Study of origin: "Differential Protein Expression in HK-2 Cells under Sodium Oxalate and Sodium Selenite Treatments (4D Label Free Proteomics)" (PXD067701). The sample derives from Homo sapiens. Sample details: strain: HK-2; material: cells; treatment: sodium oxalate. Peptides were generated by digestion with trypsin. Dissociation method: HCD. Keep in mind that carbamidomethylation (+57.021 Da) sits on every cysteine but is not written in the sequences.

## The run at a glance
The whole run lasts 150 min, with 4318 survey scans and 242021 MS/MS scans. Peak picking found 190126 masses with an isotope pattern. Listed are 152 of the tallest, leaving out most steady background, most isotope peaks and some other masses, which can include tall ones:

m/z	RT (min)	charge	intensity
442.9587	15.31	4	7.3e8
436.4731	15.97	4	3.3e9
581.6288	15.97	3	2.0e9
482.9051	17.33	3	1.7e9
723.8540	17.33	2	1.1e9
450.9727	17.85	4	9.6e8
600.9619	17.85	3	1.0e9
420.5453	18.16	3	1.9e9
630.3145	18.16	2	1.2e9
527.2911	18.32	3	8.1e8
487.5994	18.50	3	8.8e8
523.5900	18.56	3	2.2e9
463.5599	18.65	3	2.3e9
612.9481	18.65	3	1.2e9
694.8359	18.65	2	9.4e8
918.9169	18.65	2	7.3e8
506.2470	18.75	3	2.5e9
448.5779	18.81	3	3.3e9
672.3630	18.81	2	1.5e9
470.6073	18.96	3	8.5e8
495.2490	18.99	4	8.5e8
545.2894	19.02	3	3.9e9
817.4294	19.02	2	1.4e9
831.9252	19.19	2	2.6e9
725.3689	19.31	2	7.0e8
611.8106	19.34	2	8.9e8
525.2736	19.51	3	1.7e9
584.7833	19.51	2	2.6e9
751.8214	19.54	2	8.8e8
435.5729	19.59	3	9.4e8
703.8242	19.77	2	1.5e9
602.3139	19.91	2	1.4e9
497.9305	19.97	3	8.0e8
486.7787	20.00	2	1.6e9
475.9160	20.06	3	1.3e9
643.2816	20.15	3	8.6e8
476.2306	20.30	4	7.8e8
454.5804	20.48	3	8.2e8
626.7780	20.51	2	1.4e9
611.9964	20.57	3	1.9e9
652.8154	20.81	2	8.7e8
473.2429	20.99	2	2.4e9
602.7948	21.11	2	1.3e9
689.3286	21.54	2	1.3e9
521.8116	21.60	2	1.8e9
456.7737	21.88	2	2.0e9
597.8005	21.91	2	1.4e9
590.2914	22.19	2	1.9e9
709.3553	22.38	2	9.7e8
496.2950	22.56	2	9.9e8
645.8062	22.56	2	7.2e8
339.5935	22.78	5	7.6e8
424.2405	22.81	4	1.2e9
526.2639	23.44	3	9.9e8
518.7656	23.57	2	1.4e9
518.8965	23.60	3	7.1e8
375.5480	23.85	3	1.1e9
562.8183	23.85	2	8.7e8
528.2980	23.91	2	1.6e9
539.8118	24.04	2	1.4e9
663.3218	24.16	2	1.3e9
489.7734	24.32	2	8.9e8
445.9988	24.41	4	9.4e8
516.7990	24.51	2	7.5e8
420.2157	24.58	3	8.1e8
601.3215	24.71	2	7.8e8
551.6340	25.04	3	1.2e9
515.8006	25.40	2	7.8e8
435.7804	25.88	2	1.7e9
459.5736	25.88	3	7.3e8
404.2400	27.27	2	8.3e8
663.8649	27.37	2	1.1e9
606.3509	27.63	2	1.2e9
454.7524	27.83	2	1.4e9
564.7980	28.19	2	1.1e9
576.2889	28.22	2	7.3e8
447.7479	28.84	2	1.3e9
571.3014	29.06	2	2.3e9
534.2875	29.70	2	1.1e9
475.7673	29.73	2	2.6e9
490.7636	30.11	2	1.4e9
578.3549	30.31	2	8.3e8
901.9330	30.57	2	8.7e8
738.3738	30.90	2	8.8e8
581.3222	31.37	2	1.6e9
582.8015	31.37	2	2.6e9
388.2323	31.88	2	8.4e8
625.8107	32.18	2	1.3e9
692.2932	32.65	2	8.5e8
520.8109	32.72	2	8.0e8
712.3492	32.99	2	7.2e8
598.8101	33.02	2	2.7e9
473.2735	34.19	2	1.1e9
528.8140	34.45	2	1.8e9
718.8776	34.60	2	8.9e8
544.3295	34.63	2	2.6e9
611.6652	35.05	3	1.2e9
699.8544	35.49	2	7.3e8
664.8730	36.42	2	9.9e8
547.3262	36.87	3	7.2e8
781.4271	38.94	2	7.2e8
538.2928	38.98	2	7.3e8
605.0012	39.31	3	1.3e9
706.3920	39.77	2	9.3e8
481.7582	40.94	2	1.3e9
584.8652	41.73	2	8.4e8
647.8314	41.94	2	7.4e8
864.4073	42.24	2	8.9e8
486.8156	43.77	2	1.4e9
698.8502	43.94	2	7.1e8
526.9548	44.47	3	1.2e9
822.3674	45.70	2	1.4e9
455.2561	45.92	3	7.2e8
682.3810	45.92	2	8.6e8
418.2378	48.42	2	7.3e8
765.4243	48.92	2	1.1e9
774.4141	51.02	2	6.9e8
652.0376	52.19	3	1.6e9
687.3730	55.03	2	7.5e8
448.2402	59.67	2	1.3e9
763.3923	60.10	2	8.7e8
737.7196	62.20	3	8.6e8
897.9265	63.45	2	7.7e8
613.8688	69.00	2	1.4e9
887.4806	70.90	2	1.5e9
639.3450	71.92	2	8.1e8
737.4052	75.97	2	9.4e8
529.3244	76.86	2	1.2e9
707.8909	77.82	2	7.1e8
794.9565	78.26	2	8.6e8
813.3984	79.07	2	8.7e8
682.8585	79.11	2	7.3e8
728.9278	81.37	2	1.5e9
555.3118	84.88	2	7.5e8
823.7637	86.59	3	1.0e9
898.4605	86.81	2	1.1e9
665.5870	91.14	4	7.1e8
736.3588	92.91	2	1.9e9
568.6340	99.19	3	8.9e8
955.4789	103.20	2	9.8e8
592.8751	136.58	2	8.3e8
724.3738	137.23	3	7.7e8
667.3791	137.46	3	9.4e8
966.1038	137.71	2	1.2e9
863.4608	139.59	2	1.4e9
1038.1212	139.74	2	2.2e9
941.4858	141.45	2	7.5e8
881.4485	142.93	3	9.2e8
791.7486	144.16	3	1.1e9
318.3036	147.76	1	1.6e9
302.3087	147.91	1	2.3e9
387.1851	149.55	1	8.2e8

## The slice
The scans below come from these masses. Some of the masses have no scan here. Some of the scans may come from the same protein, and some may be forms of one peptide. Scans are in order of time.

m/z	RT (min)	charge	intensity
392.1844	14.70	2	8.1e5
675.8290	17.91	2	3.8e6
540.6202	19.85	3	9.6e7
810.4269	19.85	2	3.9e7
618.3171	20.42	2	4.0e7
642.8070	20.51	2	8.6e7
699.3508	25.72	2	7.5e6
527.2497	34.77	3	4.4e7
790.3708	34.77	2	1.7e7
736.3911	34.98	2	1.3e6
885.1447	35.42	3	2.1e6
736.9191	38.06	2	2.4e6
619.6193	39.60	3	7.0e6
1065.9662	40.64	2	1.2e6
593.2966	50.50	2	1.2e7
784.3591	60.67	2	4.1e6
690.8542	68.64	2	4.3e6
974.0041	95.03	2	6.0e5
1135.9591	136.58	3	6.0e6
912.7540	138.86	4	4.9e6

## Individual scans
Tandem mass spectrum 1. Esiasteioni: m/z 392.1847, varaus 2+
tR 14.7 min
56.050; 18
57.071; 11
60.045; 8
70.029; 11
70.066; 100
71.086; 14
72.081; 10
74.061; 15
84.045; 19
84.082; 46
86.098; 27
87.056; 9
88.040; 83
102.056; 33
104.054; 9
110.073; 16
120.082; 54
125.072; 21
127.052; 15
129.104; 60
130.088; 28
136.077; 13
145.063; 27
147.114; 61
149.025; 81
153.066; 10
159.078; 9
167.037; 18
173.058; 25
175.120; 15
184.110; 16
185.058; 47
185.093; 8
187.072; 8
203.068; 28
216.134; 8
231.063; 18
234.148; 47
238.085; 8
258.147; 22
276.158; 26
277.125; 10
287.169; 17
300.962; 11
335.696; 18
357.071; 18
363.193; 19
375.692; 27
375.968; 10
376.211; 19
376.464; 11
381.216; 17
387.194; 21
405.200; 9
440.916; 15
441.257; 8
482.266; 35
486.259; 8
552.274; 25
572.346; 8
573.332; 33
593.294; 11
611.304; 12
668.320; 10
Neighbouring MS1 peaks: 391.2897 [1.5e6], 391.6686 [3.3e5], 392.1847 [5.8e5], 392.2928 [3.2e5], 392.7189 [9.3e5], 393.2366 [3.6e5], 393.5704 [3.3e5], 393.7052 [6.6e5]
Fragment ions: 147.114 (y1); 234.148 (y2); 381.216 (y3); 482.266 (y4); 611.304 (y5); 173.058 (b2); 129.104 (y1-H2O); 130.088 (y1-NH3); 216.134 (y2-H2O); 593.294 (y5-H2O); 88.040 (a1); 145.063 (a2); 60.045 (imm. S); 74.061 (imm. T); 84.045 (imm. E-H2O); 84.082 (imm. K-NH3); 102.056 (imm. E); 120.082 (imm. F)
Peptide: DGETFSK
P(correct): 0.99
Source protein: CCN family member 1 (CCN1, O00622)

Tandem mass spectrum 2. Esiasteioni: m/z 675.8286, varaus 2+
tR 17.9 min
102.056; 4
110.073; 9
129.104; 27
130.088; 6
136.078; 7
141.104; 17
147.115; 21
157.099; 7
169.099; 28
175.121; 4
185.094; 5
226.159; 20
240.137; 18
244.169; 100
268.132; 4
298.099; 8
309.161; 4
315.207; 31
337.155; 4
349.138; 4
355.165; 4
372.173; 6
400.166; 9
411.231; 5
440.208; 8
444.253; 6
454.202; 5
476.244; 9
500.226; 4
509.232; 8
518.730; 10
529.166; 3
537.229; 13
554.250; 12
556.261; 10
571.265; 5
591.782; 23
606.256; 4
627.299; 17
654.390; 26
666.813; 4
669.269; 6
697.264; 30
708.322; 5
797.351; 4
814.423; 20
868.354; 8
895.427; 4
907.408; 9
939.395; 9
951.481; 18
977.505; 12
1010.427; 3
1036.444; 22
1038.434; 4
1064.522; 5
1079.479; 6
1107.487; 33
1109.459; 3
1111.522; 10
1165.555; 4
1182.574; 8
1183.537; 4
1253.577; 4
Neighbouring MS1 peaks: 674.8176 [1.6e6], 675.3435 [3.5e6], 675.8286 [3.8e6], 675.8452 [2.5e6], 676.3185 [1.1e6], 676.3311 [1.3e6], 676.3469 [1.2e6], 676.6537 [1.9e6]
Fragment ions: 147.115 (y1); 244.169 (y2); 315.207 (y3); 444.253 (y4); 654.390 (y6); 814.423 (y7); 951.481 (y8); 476.244 (y8 2+); 1111.522 (y9); 556.261 (y9 2+); 591.782 (y10 2+); 1253.577 (y11); 627.299 (y11 2+); 169.099 (b2); 240.137 (b3); 400.166 (b4); 537.229 (b5); 697.264 (b6); 349.138 (b6 2+); 907.408 (b8); 454.202 (b8 2+); 1036.444 (b9); 518.730 (b9 2+); 1107.487 (b10); 554.250 (b10 2+); 129.104 (y1-H2O); 130.088 (y1-NH3); 226.159 (y2-H2O); 141.104 (a2); 372.173 (a4); 509.232 (a5); 669.269 (a6); 666.813 (precursor-H2O 2+); 298.099 (internal-CH); 411.231 (internal-PLEA); 500.226 (internal-CPLE); 102.056 (imm. E); 110.073 (imm. H)
Peptide: PAACHCPLEAPK
P(correct): 0.99
Source protein: CCN family member 1 (CCN1, O00622)

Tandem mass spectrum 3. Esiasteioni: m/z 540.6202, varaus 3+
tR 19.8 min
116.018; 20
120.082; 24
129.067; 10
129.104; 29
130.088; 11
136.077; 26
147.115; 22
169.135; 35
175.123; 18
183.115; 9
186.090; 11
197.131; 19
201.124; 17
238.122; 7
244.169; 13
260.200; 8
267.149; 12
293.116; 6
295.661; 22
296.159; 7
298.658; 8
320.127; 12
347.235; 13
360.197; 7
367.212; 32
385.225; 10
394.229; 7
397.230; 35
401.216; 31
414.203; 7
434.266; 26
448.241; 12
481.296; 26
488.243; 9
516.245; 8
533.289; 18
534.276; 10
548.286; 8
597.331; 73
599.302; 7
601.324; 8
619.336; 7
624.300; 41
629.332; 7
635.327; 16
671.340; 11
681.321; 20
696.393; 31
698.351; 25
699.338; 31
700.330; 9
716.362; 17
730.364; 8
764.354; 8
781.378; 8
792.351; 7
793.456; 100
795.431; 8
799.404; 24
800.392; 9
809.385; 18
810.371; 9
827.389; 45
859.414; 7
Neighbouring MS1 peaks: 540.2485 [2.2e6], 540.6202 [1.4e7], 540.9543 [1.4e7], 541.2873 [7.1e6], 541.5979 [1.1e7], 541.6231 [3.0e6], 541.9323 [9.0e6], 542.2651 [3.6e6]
Fragment ions: 147.115 (y1); 260.200 (y2); 347.235 (y3); 434.266 (y4); 597.331 (y5); 696.393 (y6); 793.456 (y7); 397.230 (y7 2+); 385.225 (b3); 699.338 (b6); 827.389 (b7); 414.203 (b7 2+); 129.104 (y1-H2O); 130.088 (y1-NH3); 367.212 (b3-H2O); 624.300 (b5-H2O); 681.321 (b6-H2O); 809.385 (b7-H2O); 810.371 (b7-NH3); 201.124 (a2); 671.340 (a6); 799.404 (a7); 169.135 (internal-PV-CO); 186.090 (internal-GQ); 197.131 (internal-PV); 360.197 (internal-PVY); 136.077 (imm. Y)
Peptide: EVRPCGQPVYSSLK
P(correct): 0.99
Source protein: CCN family member 1 (CCN1, O00622)

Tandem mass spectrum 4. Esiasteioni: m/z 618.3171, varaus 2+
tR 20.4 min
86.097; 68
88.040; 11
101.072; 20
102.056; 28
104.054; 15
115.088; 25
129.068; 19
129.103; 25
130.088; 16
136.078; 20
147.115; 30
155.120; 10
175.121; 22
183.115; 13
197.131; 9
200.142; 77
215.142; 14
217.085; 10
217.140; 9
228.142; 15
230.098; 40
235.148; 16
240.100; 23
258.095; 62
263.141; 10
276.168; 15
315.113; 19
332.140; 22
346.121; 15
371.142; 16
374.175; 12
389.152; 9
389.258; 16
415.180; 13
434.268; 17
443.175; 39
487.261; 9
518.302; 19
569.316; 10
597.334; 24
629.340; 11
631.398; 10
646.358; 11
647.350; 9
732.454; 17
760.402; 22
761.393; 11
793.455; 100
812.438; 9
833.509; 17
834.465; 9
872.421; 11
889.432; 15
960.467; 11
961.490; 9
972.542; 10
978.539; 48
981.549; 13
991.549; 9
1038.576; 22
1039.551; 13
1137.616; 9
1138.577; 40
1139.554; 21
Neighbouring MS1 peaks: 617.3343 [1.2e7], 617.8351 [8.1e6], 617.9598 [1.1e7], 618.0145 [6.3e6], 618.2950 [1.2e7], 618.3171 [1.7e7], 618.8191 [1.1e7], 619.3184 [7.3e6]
Against scan 3, the neutral mass is about 384.22 Da lighter. The peaks in common include that scan's y1, y4, y5 and y7. Moved by the same mass: scan 3's b6 to 315.113 (b3 here), b7 to 443.175 (b4 here).
Fragment ions: 147.115 (y1); 434.268 (y4); 597.334 (y5); 793.455 (y7); 978.539 (y9); 1138.577 (y10); 258.095 (b2); 315.113 (b3); 443.175 (b4); 129.103 (y1-H2O); 130.088 (y1-NH3); 230.098 (a2); 415.180 (a4); 197.131 (internal-PV); 235.148 (internal-VY-CO); 263.141 (internal-VY); 346.121 (internal-CGQ); 647.350 (internal-PVYSSL); 86.097 (imm. L/I); 101.072 (imm. Q); 136.078 (imm. Y)
Peptide: PCGQPVYSSLK
P(correct): 0.99
Source protein: CCN family member 1 (CCN1, O00622)

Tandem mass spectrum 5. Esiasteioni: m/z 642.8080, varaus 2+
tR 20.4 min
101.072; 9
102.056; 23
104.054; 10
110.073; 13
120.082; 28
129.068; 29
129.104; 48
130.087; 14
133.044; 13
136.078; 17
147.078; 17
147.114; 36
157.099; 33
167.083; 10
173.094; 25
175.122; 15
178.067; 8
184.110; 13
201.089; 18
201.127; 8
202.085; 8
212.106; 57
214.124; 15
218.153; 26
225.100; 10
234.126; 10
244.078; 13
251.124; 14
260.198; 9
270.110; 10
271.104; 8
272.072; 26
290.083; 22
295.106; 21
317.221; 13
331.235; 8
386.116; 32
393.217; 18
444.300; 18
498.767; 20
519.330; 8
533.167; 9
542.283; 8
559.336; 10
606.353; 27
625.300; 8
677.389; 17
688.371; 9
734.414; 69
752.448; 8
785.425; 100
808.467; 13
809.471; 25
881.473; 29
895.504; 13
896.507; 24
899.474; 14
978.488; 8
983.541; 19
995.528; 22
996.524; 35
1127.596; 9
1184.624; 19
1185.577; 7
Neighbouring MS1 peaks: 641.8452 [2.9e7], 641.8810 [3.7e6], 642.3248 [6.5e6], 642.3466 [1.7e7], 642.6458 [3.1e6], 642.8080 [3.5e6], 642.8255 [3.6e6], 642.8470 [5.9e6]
Fragment ions: 147.114 (y1); 260.198 (y2); 331.235 (y3); 606.353 (y6); 677.389 (y7); 734.414 (y8); 881.473 (y9); 995.528 (y10); 290.083 (b2); 129.104 (y1-H2O); 130.087 (y1-NH3); 978.488 (y10-NH3); 272.072 (b2-H2O); 386.116 (b3-H2O); 102.056 (a1); 120.082 (imm. F); 133.044 (imm. C(cam))
Peptide: ECNFGASSTALK
P(correct): 0.99
Source protein: CCN family member 1 (CCN1, O00622)

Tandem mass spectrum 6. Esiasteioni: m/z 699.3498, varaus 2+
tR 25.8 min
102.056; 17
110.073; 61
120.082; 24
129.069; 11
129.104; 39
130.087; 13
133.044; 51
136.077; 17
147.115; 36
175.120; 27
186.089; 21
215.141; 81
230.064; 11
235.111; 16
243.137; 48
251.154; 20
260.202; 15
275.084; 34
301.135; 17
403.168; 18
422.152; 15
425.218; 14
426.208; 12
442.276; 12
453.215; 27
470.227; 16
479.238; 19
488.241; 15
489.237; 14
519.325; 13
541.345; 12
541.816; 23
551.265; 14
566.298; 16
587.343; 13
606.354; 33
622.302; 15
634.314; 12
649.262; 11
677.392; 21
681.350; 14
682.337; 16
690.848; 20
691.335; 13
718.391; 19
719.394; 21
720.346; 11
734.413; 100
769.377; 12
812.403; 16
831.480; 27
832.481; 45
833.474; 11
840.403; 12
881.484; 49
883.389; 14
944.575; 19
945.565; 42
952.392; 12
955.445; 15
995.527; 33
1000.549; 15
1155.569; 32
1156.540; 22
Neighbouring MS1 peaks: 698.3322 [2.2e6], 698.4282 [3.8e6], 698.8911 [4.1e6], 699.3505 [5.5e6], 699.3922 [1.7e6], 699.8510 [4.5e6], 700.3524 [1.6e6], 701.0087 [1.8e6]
Against scan 5, the neutral mass is about 113.08 Da heavier. The peaks in common include that scan's y1, y2, y6, y7, y8, y9 and y10. Shifted by that mass: that scan's b2 to 403.168 (b3 here).
Fragment ions: 147.115 (y1); 260.202 (y2); 519.325 (y5); 606.354 (y6); 677.392 (y7); 734.413 (y8); 881.484 (y9); 995.527 (y10); 1155.569 (y11); 243.137 (b2); 403.168 (b3); 129.104 (y1-H2O); 130.087 (y1-NH3); 215.141 (a2); 422.152 (internal-CNF); 102.056 (imm. E); 120.082 (imm. F); 133.044 (imm. C(cam))
Peptide: LECNFGASSTALK
P(correct): 0.99
Source protein: CCN family member 1 (CCN1, O00622)

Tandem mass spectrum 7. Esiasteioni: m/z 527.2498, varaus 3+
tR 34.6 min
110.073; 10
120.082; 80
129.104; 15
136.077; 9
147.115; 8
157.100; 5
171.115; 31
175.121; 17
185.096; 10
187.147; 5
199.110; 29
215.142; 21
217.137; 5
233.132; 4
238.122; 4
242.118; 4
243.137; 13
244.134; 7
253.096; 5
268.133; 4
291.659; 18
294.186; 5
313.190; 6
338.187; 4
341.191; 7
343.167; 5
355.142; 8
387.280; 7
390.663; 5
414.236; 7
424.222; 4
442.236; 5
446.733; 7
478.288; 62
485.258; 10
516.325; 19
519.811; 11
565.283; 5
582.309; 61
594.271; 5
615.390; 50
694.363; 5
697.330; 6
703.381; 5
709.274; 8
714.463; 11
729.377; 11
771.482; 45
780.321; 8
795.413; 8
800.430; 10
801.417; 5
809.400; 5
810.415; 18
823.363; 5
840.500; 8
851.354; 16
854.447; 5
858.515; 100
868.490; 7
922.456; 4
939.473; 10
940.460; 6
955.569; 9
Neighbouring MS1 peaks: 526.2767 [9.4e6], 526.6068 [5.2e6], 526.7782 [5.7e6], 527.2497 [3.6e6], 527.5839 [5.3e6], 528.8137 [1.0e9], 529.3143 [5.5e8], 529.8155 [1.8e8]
Fragment ions: 175.121 (y1); 338.187 (y2); 485.258 (y3); 582.309 (y4); 291.659 (y4 2+); 729.377 (y5); 709.274 (b6); 355.142 (b6 2+); 780.321 (b7); 390.663 (b7 2+); 851.354 (b8); 565.283 (y4-NH3); 823.363 (a8); 110.073 (imm. H); 120.082 (imm. F); 136.077 (imm. Y)
Peptide: CPHANEAAFPFYR
P(correct): 0.99
Source protein: CCN family member 1 (CCN1, O00622)

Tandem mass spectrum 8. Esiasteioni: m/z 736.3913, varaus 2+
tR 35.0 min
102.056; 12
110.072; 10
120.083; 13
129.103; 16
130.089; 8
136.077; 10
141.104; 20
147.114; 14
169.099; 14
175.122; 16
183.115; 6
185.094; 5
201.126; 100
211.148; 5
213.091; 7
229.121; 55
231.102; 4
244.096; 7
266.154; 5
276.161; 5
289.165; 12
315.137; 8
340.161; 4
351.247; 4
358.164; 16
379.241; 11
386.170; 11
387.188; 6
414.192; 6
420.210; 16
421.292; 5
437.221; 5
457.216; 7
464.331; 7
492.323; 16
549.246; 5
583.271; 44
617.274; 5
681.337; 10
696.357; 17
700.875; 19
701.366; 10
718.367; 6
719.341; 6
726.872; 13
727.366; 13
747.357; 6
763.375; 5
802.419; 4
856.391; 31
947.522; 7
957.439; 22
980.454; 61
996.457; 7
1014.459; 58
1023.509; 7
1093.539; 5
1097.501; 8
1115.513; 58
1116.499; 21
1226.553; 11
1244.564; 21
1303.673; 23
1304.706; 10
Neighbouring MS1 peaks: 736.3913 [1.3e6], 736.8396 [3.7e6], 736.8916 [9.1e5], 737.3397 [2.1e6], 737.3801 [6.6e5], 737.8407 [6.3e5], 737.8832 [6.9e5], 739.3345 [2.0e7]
Fragment ions: 175.122 (y1); 681.337 (y6); 980.454 (y9); 1093.539 (y10); 1303.673 (y12); 700.875 (y13 2+); 169.099 (b2); 266.154 (b3); 379.241 (b4); 492.323 (b5); 141.104 (a2); 464.331 (a5); 136.077 (imm. Y)
Peptide: APPLLPSDTGQGYR
P(correct): 0.99
Source protein: DNA methyltransferase 1-associated protein 1 (DMAP1, Q9NPF5)

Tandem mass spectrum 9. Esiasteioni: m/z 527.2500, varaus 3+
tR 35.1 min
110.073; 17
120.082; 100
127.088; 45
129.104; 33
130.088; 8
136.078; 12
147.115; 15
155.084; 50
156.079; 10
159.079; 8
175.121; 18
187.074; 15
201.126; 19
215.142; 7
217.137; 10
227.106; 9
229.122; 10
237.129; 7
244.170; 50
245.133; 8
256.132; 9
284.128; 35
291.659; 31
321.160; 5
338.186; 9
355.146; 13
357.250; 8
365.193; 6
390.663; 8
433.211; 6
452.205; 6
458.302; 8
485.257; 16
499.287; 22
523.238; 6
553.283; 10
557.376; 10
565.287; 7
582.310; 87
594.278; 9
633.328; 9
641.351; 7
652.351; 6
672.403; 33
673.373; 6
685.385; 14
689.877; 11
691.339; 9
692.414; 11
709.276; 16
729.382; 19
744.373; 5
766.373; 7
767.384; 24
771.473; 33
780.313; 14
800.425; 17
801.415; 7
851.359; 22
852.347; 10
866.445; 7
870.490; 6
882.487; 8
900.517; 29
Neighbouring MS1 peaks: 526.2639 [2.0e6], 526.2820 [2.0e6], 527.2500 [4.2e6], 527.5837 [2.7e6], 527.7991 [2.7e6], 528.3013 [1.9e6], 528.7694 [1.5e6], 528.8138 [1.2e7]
Same precursor as scan 7 and at about the same time. Recurring here: that scan's b7 2+, b8, y1, y2, y3, y4, y4 2+ and y5.
Fragment ions: 175.121 (y1); 338.186 (y2); 485.257 (y3); 582.310 (y4); 291.659 (y4 2+); 729.382 (y5); 365.193 (y5 2+); 800.425 (y6); 709.276 (b6); 355.146 (b6 2+); 780.313 (b7); 390.663 (b7 2+); 851.359 (b8); 321.160 (y2-NH3); 565.287 (y4-NH3); 110.073 (imm. H); 120.082 (imm. F); 136.078 (imm. Y)
Peptide: CPHANEAAFPFYR
P(correct): 0.99
Source protein: CCN family member 1 (CCN1, O00622)

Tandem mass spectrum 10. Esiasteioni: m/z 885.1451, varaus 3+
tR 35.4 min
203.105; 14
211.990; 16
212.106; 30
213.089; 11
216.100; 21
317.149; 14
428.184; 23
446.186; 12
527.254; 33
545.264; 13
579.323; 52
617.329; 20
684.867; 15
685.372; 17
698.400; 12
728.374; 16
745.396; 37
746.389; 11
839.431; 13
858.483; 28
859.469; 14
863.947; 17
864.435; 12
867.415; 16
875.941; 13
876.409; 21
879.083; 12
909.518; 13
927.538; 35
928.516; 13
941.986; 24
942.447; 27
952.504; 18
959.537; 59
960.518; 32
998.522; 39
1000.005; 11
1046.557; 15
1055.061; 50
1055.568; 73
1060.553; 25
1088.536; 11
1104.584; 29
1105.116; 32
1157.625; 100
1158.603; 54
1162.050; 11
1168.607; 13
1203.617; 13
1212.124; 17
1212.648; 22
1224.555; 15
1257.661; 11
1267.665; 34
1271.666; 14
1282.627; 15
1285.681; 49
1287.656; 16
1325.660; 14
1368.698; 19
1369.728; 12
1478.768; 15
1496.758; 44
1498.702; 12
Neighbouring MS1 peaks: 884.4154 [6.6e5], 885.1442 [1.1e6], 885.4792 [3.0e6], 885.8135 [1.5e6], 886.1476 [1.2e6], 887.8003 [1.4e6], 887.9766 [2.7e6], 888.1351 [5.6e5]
Fragment ions: 617.329 (y5); 745.396 (y6); 858.483 (y7); 1060.553 (y9); 1157.625 (y10); 1271.666 (y11); 1368.698 (y12); 684.867 (y12 2+); 728.374 (y13 2+); 863.947 (y16 2+); 941.986 (y17 2+); 998.522 (y18 2+); 1055.061 (y19 2+); 1104.584 (y20 2+); 446.186 (b4); 545.264 (b5); 927.538 (b8); 1285.681 (b12); 1496.758 (b14); 1046.557 (y19-NH3 2+); 1203.617 (y22-NH3 2+); 213.089 (b2-H2O); 428.184 (b4-H2O); 527.254 (b5-H2O); 909.518 (b8-H2O); 1267.665 (b12-H2O); 1478.768 (b14-H2O); 839.431 (b16-NH3 2+); 203.105 (a2); 212.106 (internal-PN); 216.100 (internal-SQ); 317.149 (internal-TSQ); 685.372 (y12 2+ isotope); 1055.568 (y19 2+ isotope)
Peptide: ETSQVILRPSSSPNPTTIQNENLK
P(correct): 0.99
Source protein: Kinase D-interacting substrate of 220 kDa (KIDINS220, Q9ULH0)

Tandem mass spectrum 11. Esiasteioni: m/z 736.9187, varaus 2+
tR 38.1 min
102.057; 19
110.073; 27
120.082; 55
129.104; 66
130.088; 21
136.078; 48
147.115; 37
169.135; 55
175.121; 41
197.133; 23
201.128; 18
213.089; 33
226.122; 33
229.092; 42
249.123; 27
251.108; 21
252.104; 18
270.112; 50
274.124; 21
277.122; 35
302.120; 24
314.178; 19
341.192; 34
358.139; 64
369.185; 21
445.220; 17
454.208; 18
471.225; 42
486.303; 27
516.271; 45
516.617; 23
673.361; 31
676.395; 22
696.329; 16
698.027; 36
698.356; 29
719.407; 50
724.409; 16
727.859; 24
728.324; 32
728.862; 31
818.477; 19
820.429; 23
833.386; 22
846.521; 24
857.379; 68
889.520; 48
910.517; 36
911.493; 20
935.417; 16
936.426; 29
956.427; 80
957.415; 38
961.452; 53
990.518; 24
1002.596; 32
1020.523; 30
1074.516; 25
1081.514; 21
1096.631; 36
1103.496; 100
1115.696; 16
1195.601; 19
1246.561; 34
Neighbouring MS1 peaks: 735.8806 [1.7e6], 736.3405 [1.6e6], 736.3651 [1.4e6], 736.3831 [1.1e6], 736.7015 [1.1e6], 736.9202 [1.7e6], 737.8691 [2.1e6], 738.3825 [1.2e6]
Fragment ions: 147.115 (y1); 719.407 (y7); 818.477 (y8); 889.520 (y9); 1002.596 (y10); 1115.696 (y11); 229.092 (b2); 358.139 (b3); 471.225 (b4); 129.104 (y1-H2O); 130.088 (y1-NH3); 1195.601 (b12-H2O); 102.057 (imm. E)
Peptide: NNELIAVGK[+43.0058]GSSLK
P(correct): 0.85
Source protein: CCN family member 1 (CCN1, O00622)

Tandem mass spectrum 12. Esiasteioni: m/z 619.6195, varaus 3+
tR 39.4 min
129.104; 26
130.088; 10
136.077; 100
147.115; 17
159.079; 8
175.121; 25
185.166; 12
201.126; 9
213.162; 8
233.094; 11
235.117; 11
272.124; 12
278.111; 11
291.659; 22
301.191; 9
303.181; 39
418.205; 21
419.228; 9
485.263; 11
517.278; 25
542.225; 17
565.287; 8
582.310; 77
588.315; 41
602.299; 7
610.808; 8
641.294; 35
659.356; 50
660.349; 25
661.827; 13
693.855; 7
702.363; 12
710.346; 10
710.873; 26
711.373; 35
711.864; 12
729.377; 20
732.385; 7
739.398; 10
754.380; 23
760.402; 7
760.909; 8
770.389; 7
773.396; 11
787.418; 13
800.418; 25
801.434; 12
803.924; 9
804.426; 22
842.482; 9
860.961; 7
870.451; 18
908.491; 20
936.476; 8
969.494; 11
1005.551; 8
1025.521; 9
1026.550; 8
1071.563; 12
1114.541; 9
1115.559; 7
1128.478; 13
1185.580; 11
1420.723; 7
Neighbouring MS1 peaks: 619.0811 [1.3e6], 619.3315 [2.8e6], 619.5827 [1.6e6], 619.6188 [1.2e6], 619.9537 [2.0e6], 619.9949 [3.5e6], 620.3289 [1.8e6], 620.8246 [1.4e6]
Compared with scan 9, the neutral mass is about 277.11 Da heavier. Shared peaks include scan 9's y1, y4, y4 2+, y5 and y6.
Fragment ions: 175.121 (y1); 582.310 (y4); 291.659 (y4 2+); 729.377 (y5); 800.418 (y6); 1114.541 (y9); 1185.580 (y10); 661.827 (y11 2+); 710.346 (y12 2+); 565.287 (y4-NH3); 272.124 (internal-EAA); 136.077 (imm. Y)
Peptide: YNCPHANEAAFPFYR
P(correct): 0.99
Source protein: CCN family member 1 (CCN1, O00622)

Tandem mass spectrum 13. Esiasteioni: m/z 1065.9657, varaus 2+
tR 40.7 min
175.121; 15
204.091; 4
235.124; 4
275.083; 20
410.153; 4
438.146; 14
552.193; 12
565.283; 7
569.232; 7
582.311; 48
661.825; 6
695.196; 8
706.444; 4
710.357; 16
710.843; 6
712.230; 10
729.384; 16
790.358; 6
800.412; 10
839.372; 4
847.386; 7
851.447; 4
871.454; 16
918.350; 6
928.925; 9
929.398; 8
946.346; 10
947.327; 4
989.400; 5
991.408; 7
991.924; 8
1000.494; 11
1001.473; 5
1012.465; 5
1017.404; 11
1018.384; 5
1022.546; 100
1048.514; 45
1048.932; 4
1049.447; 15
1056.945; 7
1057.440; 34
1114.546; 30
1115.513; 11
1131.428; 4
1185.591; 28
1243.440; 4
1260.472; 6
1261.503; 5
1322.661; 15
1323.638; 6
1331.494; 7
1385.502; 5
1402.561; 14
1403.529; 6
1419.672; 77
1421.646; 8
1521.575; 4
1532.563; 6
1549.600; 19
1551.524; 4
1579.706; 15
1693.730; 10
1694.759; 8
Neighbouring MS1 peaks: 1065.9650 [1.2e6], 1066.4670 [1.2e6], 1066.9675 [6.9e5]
Relative to scan 12, the neutral mass is about 274.08 Da heavier. Shared peaks include that scan's y1, y4, y5, y6, y9, y10, y11 2+ and y12 2+.
Fragment ions: 175.121 (y1); 582.311 (y4); 729.384 (y5); 800.412 (y6); 871.454 (y7); 1000.494 (y8); 1114.546 (y9); 1185.591 (y10); 1322.661 (y11); 661.825 (y11 2+); 1419.672 (y12); 710.357 (y12 2+); 1579.706 (y13); 790.358 (y13 2+); 1693.730 (y14); 847.386 (y14 2+); 928.925 (y15 2+); 275.083 (b2); 438.146 (b3); 552.193 (b4); 712.230 (b5); 946.346 (b7); 1131.428 (b9); 1260.472 (b10); 1331.494 (b11); 1402.561 (b12); 1549.600 (b13); 565.283 (y4-NH3); 695.196 (b5-NH3); 1243.440 (b10-NH3); 1385.502 (b12-NH3); 1532.563 (b13-NH3); 410.153 (a3); 918.350 (a7); 1056.945 (precursor-H2O 2+); 1057.440 (precursor-NH3 2+)
Peptide: CNYNCPHANEAAFPFYR
P(correct): 0.99
Source protein: CCN family member 1 (CCN1, O00622)

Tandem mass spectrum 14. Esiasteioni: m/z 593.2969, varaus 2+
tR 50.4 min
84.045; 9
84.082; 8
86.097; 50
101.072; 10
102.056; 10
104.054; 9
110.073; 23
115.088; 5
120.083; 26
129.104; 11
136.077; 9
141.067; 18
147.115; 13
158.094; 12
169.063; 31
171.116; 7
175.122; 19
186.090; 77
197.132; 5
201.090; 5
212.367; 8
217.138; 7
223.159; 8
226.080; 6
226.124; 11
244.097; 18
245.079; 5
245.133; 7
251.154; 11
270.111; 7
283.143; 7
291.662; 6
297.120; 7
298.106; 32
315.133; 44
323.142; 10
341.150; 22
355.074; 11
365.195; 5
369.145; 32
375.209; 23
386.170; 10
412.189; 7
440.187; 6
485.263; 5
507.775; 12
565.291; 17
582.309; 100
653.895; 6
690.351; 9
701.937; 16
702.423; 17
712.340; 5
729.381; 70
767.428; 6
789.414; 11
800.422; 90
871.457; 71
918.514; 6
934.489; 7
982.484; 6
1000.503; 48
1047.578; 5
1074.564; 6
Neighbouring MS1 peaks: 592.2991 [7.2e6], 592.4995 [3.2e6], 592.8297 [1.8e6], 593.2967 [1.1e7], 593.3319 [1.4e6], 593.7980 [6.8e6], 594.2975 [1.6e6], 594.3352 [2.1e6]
Compared with scan 7, the neutral mass is about 394.15 Da lighter. Shared peaks include scan 7's y1, y3, y4 and y5. Shifted by that mass: that scan's b6 to 315.133 (b3 here), b7 to 386.170 (b4 here).
Fragment ions: 175.122 (y1); 485.263 (y3); 582.309 (y4); 729.381 (y5); 365.195 (y5 2+); 800.422 (y6); 871.457 (y7); 1000.503 (y8); 186.090 (b2); 315.133 (b3); 386.170 (b4); 565.291 (y4-NH3); 982.484 (y8-H2O); 169.063 (b2-NH3); 297.120 (b3-H2O); 298.106 (b3-NH3); 369.145 (b4-NH3); 440.187 (b5-NH3); 158.094 (a2); 201.090 (internal-EA); 217.138 (internal-FP-CO); 244.097 (internal-NE); 245.133 (internal-FP); 84.045 (imm. E-H2O); 102.056 (imm. E); 120.083 (imm. F); 136.077 (imm. Y)
Peptide: ANEAAFPFYR
P(correct): 0.99
Source protein: CCN family member 1 (CCN1, O00622)

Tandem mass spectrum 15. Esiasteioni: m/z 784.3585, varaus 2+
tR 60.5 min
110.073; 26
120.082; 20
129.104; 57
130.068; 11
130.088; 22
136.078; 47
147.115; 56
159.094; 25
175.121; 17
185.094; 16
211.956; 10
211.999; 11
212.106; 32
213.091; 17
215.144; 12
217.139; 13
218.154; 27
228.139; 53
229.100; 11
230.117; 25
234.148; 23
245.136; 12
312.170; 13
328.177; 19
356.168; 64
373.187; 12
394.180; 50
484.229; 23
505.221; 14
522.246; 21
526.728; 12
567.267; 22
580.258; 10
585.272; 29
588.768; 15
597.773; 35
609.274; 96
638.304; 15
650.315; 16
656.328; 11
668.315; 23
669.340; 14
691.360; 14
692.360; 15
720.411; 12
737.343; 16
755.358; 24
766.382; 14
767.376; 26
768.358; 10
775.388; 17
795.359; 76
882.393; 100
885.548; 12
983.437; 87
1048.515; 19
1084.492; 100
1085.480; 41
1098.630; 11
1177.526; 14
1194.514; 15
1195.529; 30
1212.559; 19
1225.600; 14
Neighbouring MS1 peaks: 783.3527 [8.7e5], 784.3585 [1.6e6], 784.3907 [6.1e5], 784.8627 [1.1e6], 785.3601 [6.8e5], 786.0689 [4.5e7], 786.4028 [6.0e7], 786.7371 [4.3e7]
Fragment ions: 147.115 (y1); 234.148 (y2); 394.180 (y3); 522.246 (y4); 609.274 (y5); 795.359 (y6); 882.393 (y7); 983.437 (y8); 1084.492 (y9); 1195.529 (y10); 373.187 (b3); 484.229 (b4); 585.272 (b5); 129.104 (y1-H2O); 130.088 (y1-NH3); 505.221 (y4-NH3); 1177.526 (y10-H2O); 567.267 (b5-H2O); 668.315 (b6-H2O); 755.358 (b7-H2O); 185.094 (internal-Q[-17.0265]T-CO); 213.091 (internal-Q[-17.0265]T); 159.094 (imm. W)
Peptide: CIVQ[-17.0265]TTSWSQCSK
P(correct): 0.50
Source protein: CCN family member 1 (CCN1, O00622), if the peptide is right

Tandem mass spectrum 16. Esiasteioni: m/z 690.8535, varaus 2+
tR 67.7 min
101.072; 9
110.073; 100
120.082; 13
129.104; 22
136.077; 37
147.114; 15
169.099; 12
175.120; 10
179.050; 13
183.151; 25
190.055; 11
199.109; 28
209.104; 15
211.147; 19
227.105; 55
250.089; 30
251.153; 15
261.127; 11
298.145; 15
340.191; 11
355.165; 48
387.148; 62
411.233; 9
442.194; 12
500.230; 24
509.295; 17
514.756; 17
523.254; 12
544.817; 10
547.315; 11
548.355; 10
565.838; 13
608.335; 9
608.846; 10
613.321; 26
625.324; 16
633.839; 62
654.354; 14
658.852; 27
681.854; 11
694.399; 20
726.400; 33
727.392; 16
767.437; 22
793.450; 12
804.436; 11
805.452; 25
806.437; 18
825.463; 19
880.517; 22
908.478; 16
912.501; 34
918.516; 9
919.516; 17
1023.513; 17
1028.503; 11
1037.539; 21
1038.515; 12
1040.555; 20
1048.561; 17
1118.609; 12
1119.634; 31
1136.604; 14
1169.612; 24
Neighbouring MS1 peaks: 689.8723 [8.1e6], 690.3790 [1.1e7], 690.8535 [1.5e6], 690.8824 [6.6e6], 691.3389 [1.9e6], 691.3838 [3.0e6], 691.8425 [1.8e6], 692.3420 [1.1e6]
Fragment ions: 175.120 (y1); 727.392 (y5); 227.105 (b2); 298.145 (b3); 355.165 (b4); 1136.604 (y10-H2O); 199.109 (a2); 681.854 (precursor-H2O 2+); 120.082 (imm. F); 136.077 (imm. Y)
Peptide: PEAGLGEYLFER
P(correct): 0.60
Source protein: Ferritin light chain (FTL, P02792), if the peptide is right

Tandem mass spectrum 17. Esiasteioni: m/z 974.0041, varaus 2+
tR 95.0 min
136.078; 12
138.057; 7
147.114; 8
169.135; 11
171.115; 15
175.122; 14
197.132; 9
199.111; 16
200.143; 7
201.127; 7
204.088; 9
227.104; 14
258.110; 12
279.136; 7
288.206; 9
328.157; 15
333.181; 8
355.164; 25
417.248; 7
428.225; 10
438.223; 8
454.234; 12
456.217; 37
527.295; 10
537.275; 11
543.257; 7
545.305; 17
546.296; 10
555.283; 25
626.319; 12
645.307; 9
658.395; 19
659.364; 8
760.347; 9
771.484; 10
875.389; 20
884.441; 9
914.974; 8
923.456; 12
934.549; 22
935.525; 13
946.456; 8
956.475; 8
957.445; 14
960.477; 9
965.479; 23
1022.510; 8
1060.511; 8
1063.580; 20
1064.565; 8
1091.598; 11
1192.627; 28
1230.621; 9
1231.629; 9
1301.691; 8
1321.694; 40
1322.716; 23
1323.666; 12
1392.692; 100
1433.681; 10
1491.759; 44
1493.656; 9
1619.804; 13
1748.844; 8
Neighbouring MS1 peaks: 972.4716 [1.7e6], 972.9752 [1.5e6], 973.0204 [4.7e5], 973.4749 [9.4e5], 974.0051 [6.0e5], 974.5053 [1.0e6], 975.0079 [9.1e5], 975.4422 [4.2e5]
Fragment ions: 175.122 (y1); 288.206 (y2); 417.248 (y3); 545.305 (y4); 658.395 (y5); 771.484 (y6); 934.549 (y7); 1063.580 (y8); 1192.627 (y9); 1321.694 (y10); 1392.692 (y11); 1491.759 (y12); 1619.804 (y13); 1748.844 (y14); 923.456 (y15 2+); 199.111 (b2); 328.157 (b3); 456.217 (b4); 555.283 (b5); 626.319 (b6); 527.295 (y4-H2O); 914.974 (y15-NH3 2+); 537.275 (b5-H2O); 171.115 (a2); 965.479 (precursor-NH3 2+); 227.104 (internal-PE); 258.110 (internal-EQ); 355.164 (internal-PEQ); 454.234 (internal-PEQV); 136.078 (imm. Y)
Peptide: TPEQVAEEEYLLQELR
P(correct): 0.99
Source protein: DNA methyltransferase 1-associated protein 1 (DMAP1, Q9NPF5)

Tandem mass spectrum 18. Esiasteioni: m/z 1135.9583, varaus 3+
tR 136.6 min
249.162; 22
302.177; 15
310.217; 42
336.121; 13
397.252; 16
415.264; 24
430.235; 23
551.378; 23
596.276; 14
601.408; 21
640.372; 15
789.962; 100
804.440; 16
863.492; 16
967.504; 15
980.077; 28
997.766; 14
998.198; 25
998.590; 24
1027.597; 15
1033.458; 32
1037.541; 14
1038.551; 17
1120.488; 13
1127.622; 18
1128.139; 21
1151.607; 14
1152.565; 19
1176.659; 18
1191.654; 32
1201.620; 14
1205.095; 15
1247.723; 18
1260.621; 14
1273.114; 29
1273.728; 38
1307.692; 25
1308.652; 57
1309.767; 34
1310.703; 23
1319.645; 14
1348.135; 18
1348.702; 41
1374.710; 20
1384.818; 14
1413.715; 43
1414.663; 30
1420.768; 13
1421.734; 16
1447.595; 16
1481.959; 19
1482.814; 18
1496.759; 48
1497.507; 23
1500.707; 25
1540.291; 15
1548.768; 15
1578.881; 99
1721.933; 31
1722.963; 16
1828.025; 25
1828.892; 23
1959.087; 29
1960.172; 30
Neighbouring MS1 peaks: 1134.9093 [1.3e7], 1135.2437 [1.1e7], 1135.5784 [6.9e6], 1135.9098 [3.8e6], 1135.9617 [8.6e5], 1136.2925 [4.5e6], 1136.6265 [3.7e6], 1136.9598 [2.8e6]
Fragment ions: 863.492 (y7); 1247.723 (y11); 1578.881 (y14); 789.962 (y14 2+); 980.077 (y18 2+); 1127.622 (y21 2+); 1191.654 (y23 2+); 1152.565 (b11); 310.217 (b3-H2O); 397.252 (b4-H2O)
Peptide: LTISPDYAYGATGHPGIIPPHATLVFDVELLK
P(correct): 0.60
Source protein: Peptidyl-prolyl cis-trans isomerase FKBP1A (FKBP1A, P62942) (or a close relative), if the peptide is right

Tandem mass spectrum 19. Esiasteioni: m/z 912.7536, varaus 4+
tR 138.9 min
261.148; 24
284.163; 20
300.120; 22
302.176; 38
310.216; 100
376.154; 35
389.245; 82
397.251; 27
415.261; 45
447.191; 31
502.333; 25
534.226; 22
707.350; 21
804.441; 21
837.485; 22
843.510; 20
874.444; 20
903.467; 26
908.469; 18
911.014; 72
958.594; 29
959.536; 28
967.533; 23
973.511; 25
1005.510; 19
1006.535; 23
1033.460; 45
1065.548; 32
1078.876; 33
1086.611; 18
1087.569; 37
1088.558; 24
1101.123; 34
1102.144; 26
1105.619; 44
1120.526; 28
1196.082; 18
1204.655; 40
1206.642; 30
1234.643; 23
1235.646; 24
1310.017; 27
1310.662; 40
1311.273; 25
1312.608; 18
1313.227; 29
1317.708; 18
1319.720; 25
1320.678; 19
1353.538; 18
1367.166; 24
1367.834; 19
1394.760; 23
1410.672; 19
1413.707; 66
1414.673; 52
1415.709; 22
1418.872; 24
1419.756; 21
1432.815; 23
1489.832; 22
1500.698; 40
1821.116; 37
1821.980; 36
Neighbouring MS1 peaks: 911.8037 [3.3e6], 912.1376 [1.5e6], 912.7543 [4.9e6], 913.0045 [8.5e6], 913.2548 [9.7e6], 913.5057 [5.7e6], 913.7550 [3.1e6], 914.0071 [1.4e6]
Fragment ions: 261.148 (y2); 389.245 (y3); 502.333 (y4); 843.510 (y7); 1105.619 (y9); 1489.832 (y13); 911.014 (y16 2+); 1101.123 (y20 2+); 415.261 (b4); 310.216 (b3-H2O); 397.251 (b4-H2O); 908.469 (precursor-NH3 4+); 300.120 (internal-SPD); 376.154 (internal-PDY); 447.191 (internal-PDYA)
Peptide: LTISPDYAYGATGHPGIIPPHATLVFDVELLKLE
P(correct): 0.90
Source protein: Peptidyl-prolyl cis-trans isomerase FKBP1A (FKBP1A, P62942) (or a close relative)

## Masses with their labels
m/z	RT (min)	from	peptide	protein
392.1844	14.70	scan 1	DGETFSK	CCN1
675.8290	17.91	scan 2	PAACHCPLEAPK	CCN1
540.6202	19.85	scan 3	EVRPCGQPVYSSLK	CCN1
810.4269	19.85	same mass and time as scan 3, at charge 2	EVRPCGQPVYSSLK	CCN1
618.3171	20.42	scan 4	PCGQPVYSSLK	CCN1
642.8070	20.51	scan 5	ECNFGASSTALK	CCN1
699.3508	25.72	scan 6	LECNFGASSTALK	CCN1
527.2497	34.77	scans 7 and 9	CPHANEAAFPFYR	CCN1
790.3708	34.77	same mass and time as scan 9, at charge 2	CPHANEAAFPFYR	CCN1
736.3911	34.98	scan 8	APPLLPSDTGQGYR	DMAP1
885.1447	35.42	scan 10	ETSQVILRPSSSPNPTTIQNENLK	KIDINS220
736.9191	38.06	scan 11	NNELIAVGK[+43.0058]GSSLK	CCN1
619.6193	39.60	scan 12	YNCPHANEAAFPFYR	CCN1
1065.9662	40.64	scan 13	CNYNCPHANEAAFPFYR	CCN1
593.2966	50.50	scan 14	ANEAAFPFYR	CCN1
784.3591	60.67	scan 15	CIVQ[-17.0265]TTSWSQCSK (only a guess)	CCN1, if the peptide is right
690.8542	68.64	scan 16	PEAGLGEYLFER (uncertain)	FTL, if the peptide is right
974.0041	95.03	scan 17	TPEQVAEEEYLLQELR	DMAP1
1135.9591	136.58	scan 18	LTISPDYAYGATGHPGIIPPHATLVFDVELLK (uncertain)	FKBP1A (or a close relative), if the peptide is right
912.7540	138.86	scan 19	LTISPDYAYGATGHPGIIPPHATLVFDVELLKLE	FKBP1A (or a close relative)

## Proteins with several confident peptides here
- Scans 1, 2, 3, 4, 5, 6, 7, 9, 11, 12, 13 and 14: 11 peptides of CCN family member 1 (CCN1, O00622). These scans cover residues 27-38, 76-88, 195-208, 268-281, 339-345 and 355-371 of its 381 residues. Scan 15 may belong here too.
- Scans 8 and 17: 2 peptides of DNA methyltransferase 1-associated protein 1 (DMAP1, Q9NPF5). These scans cover residues 68-81 and 237-252 of its 467 residues.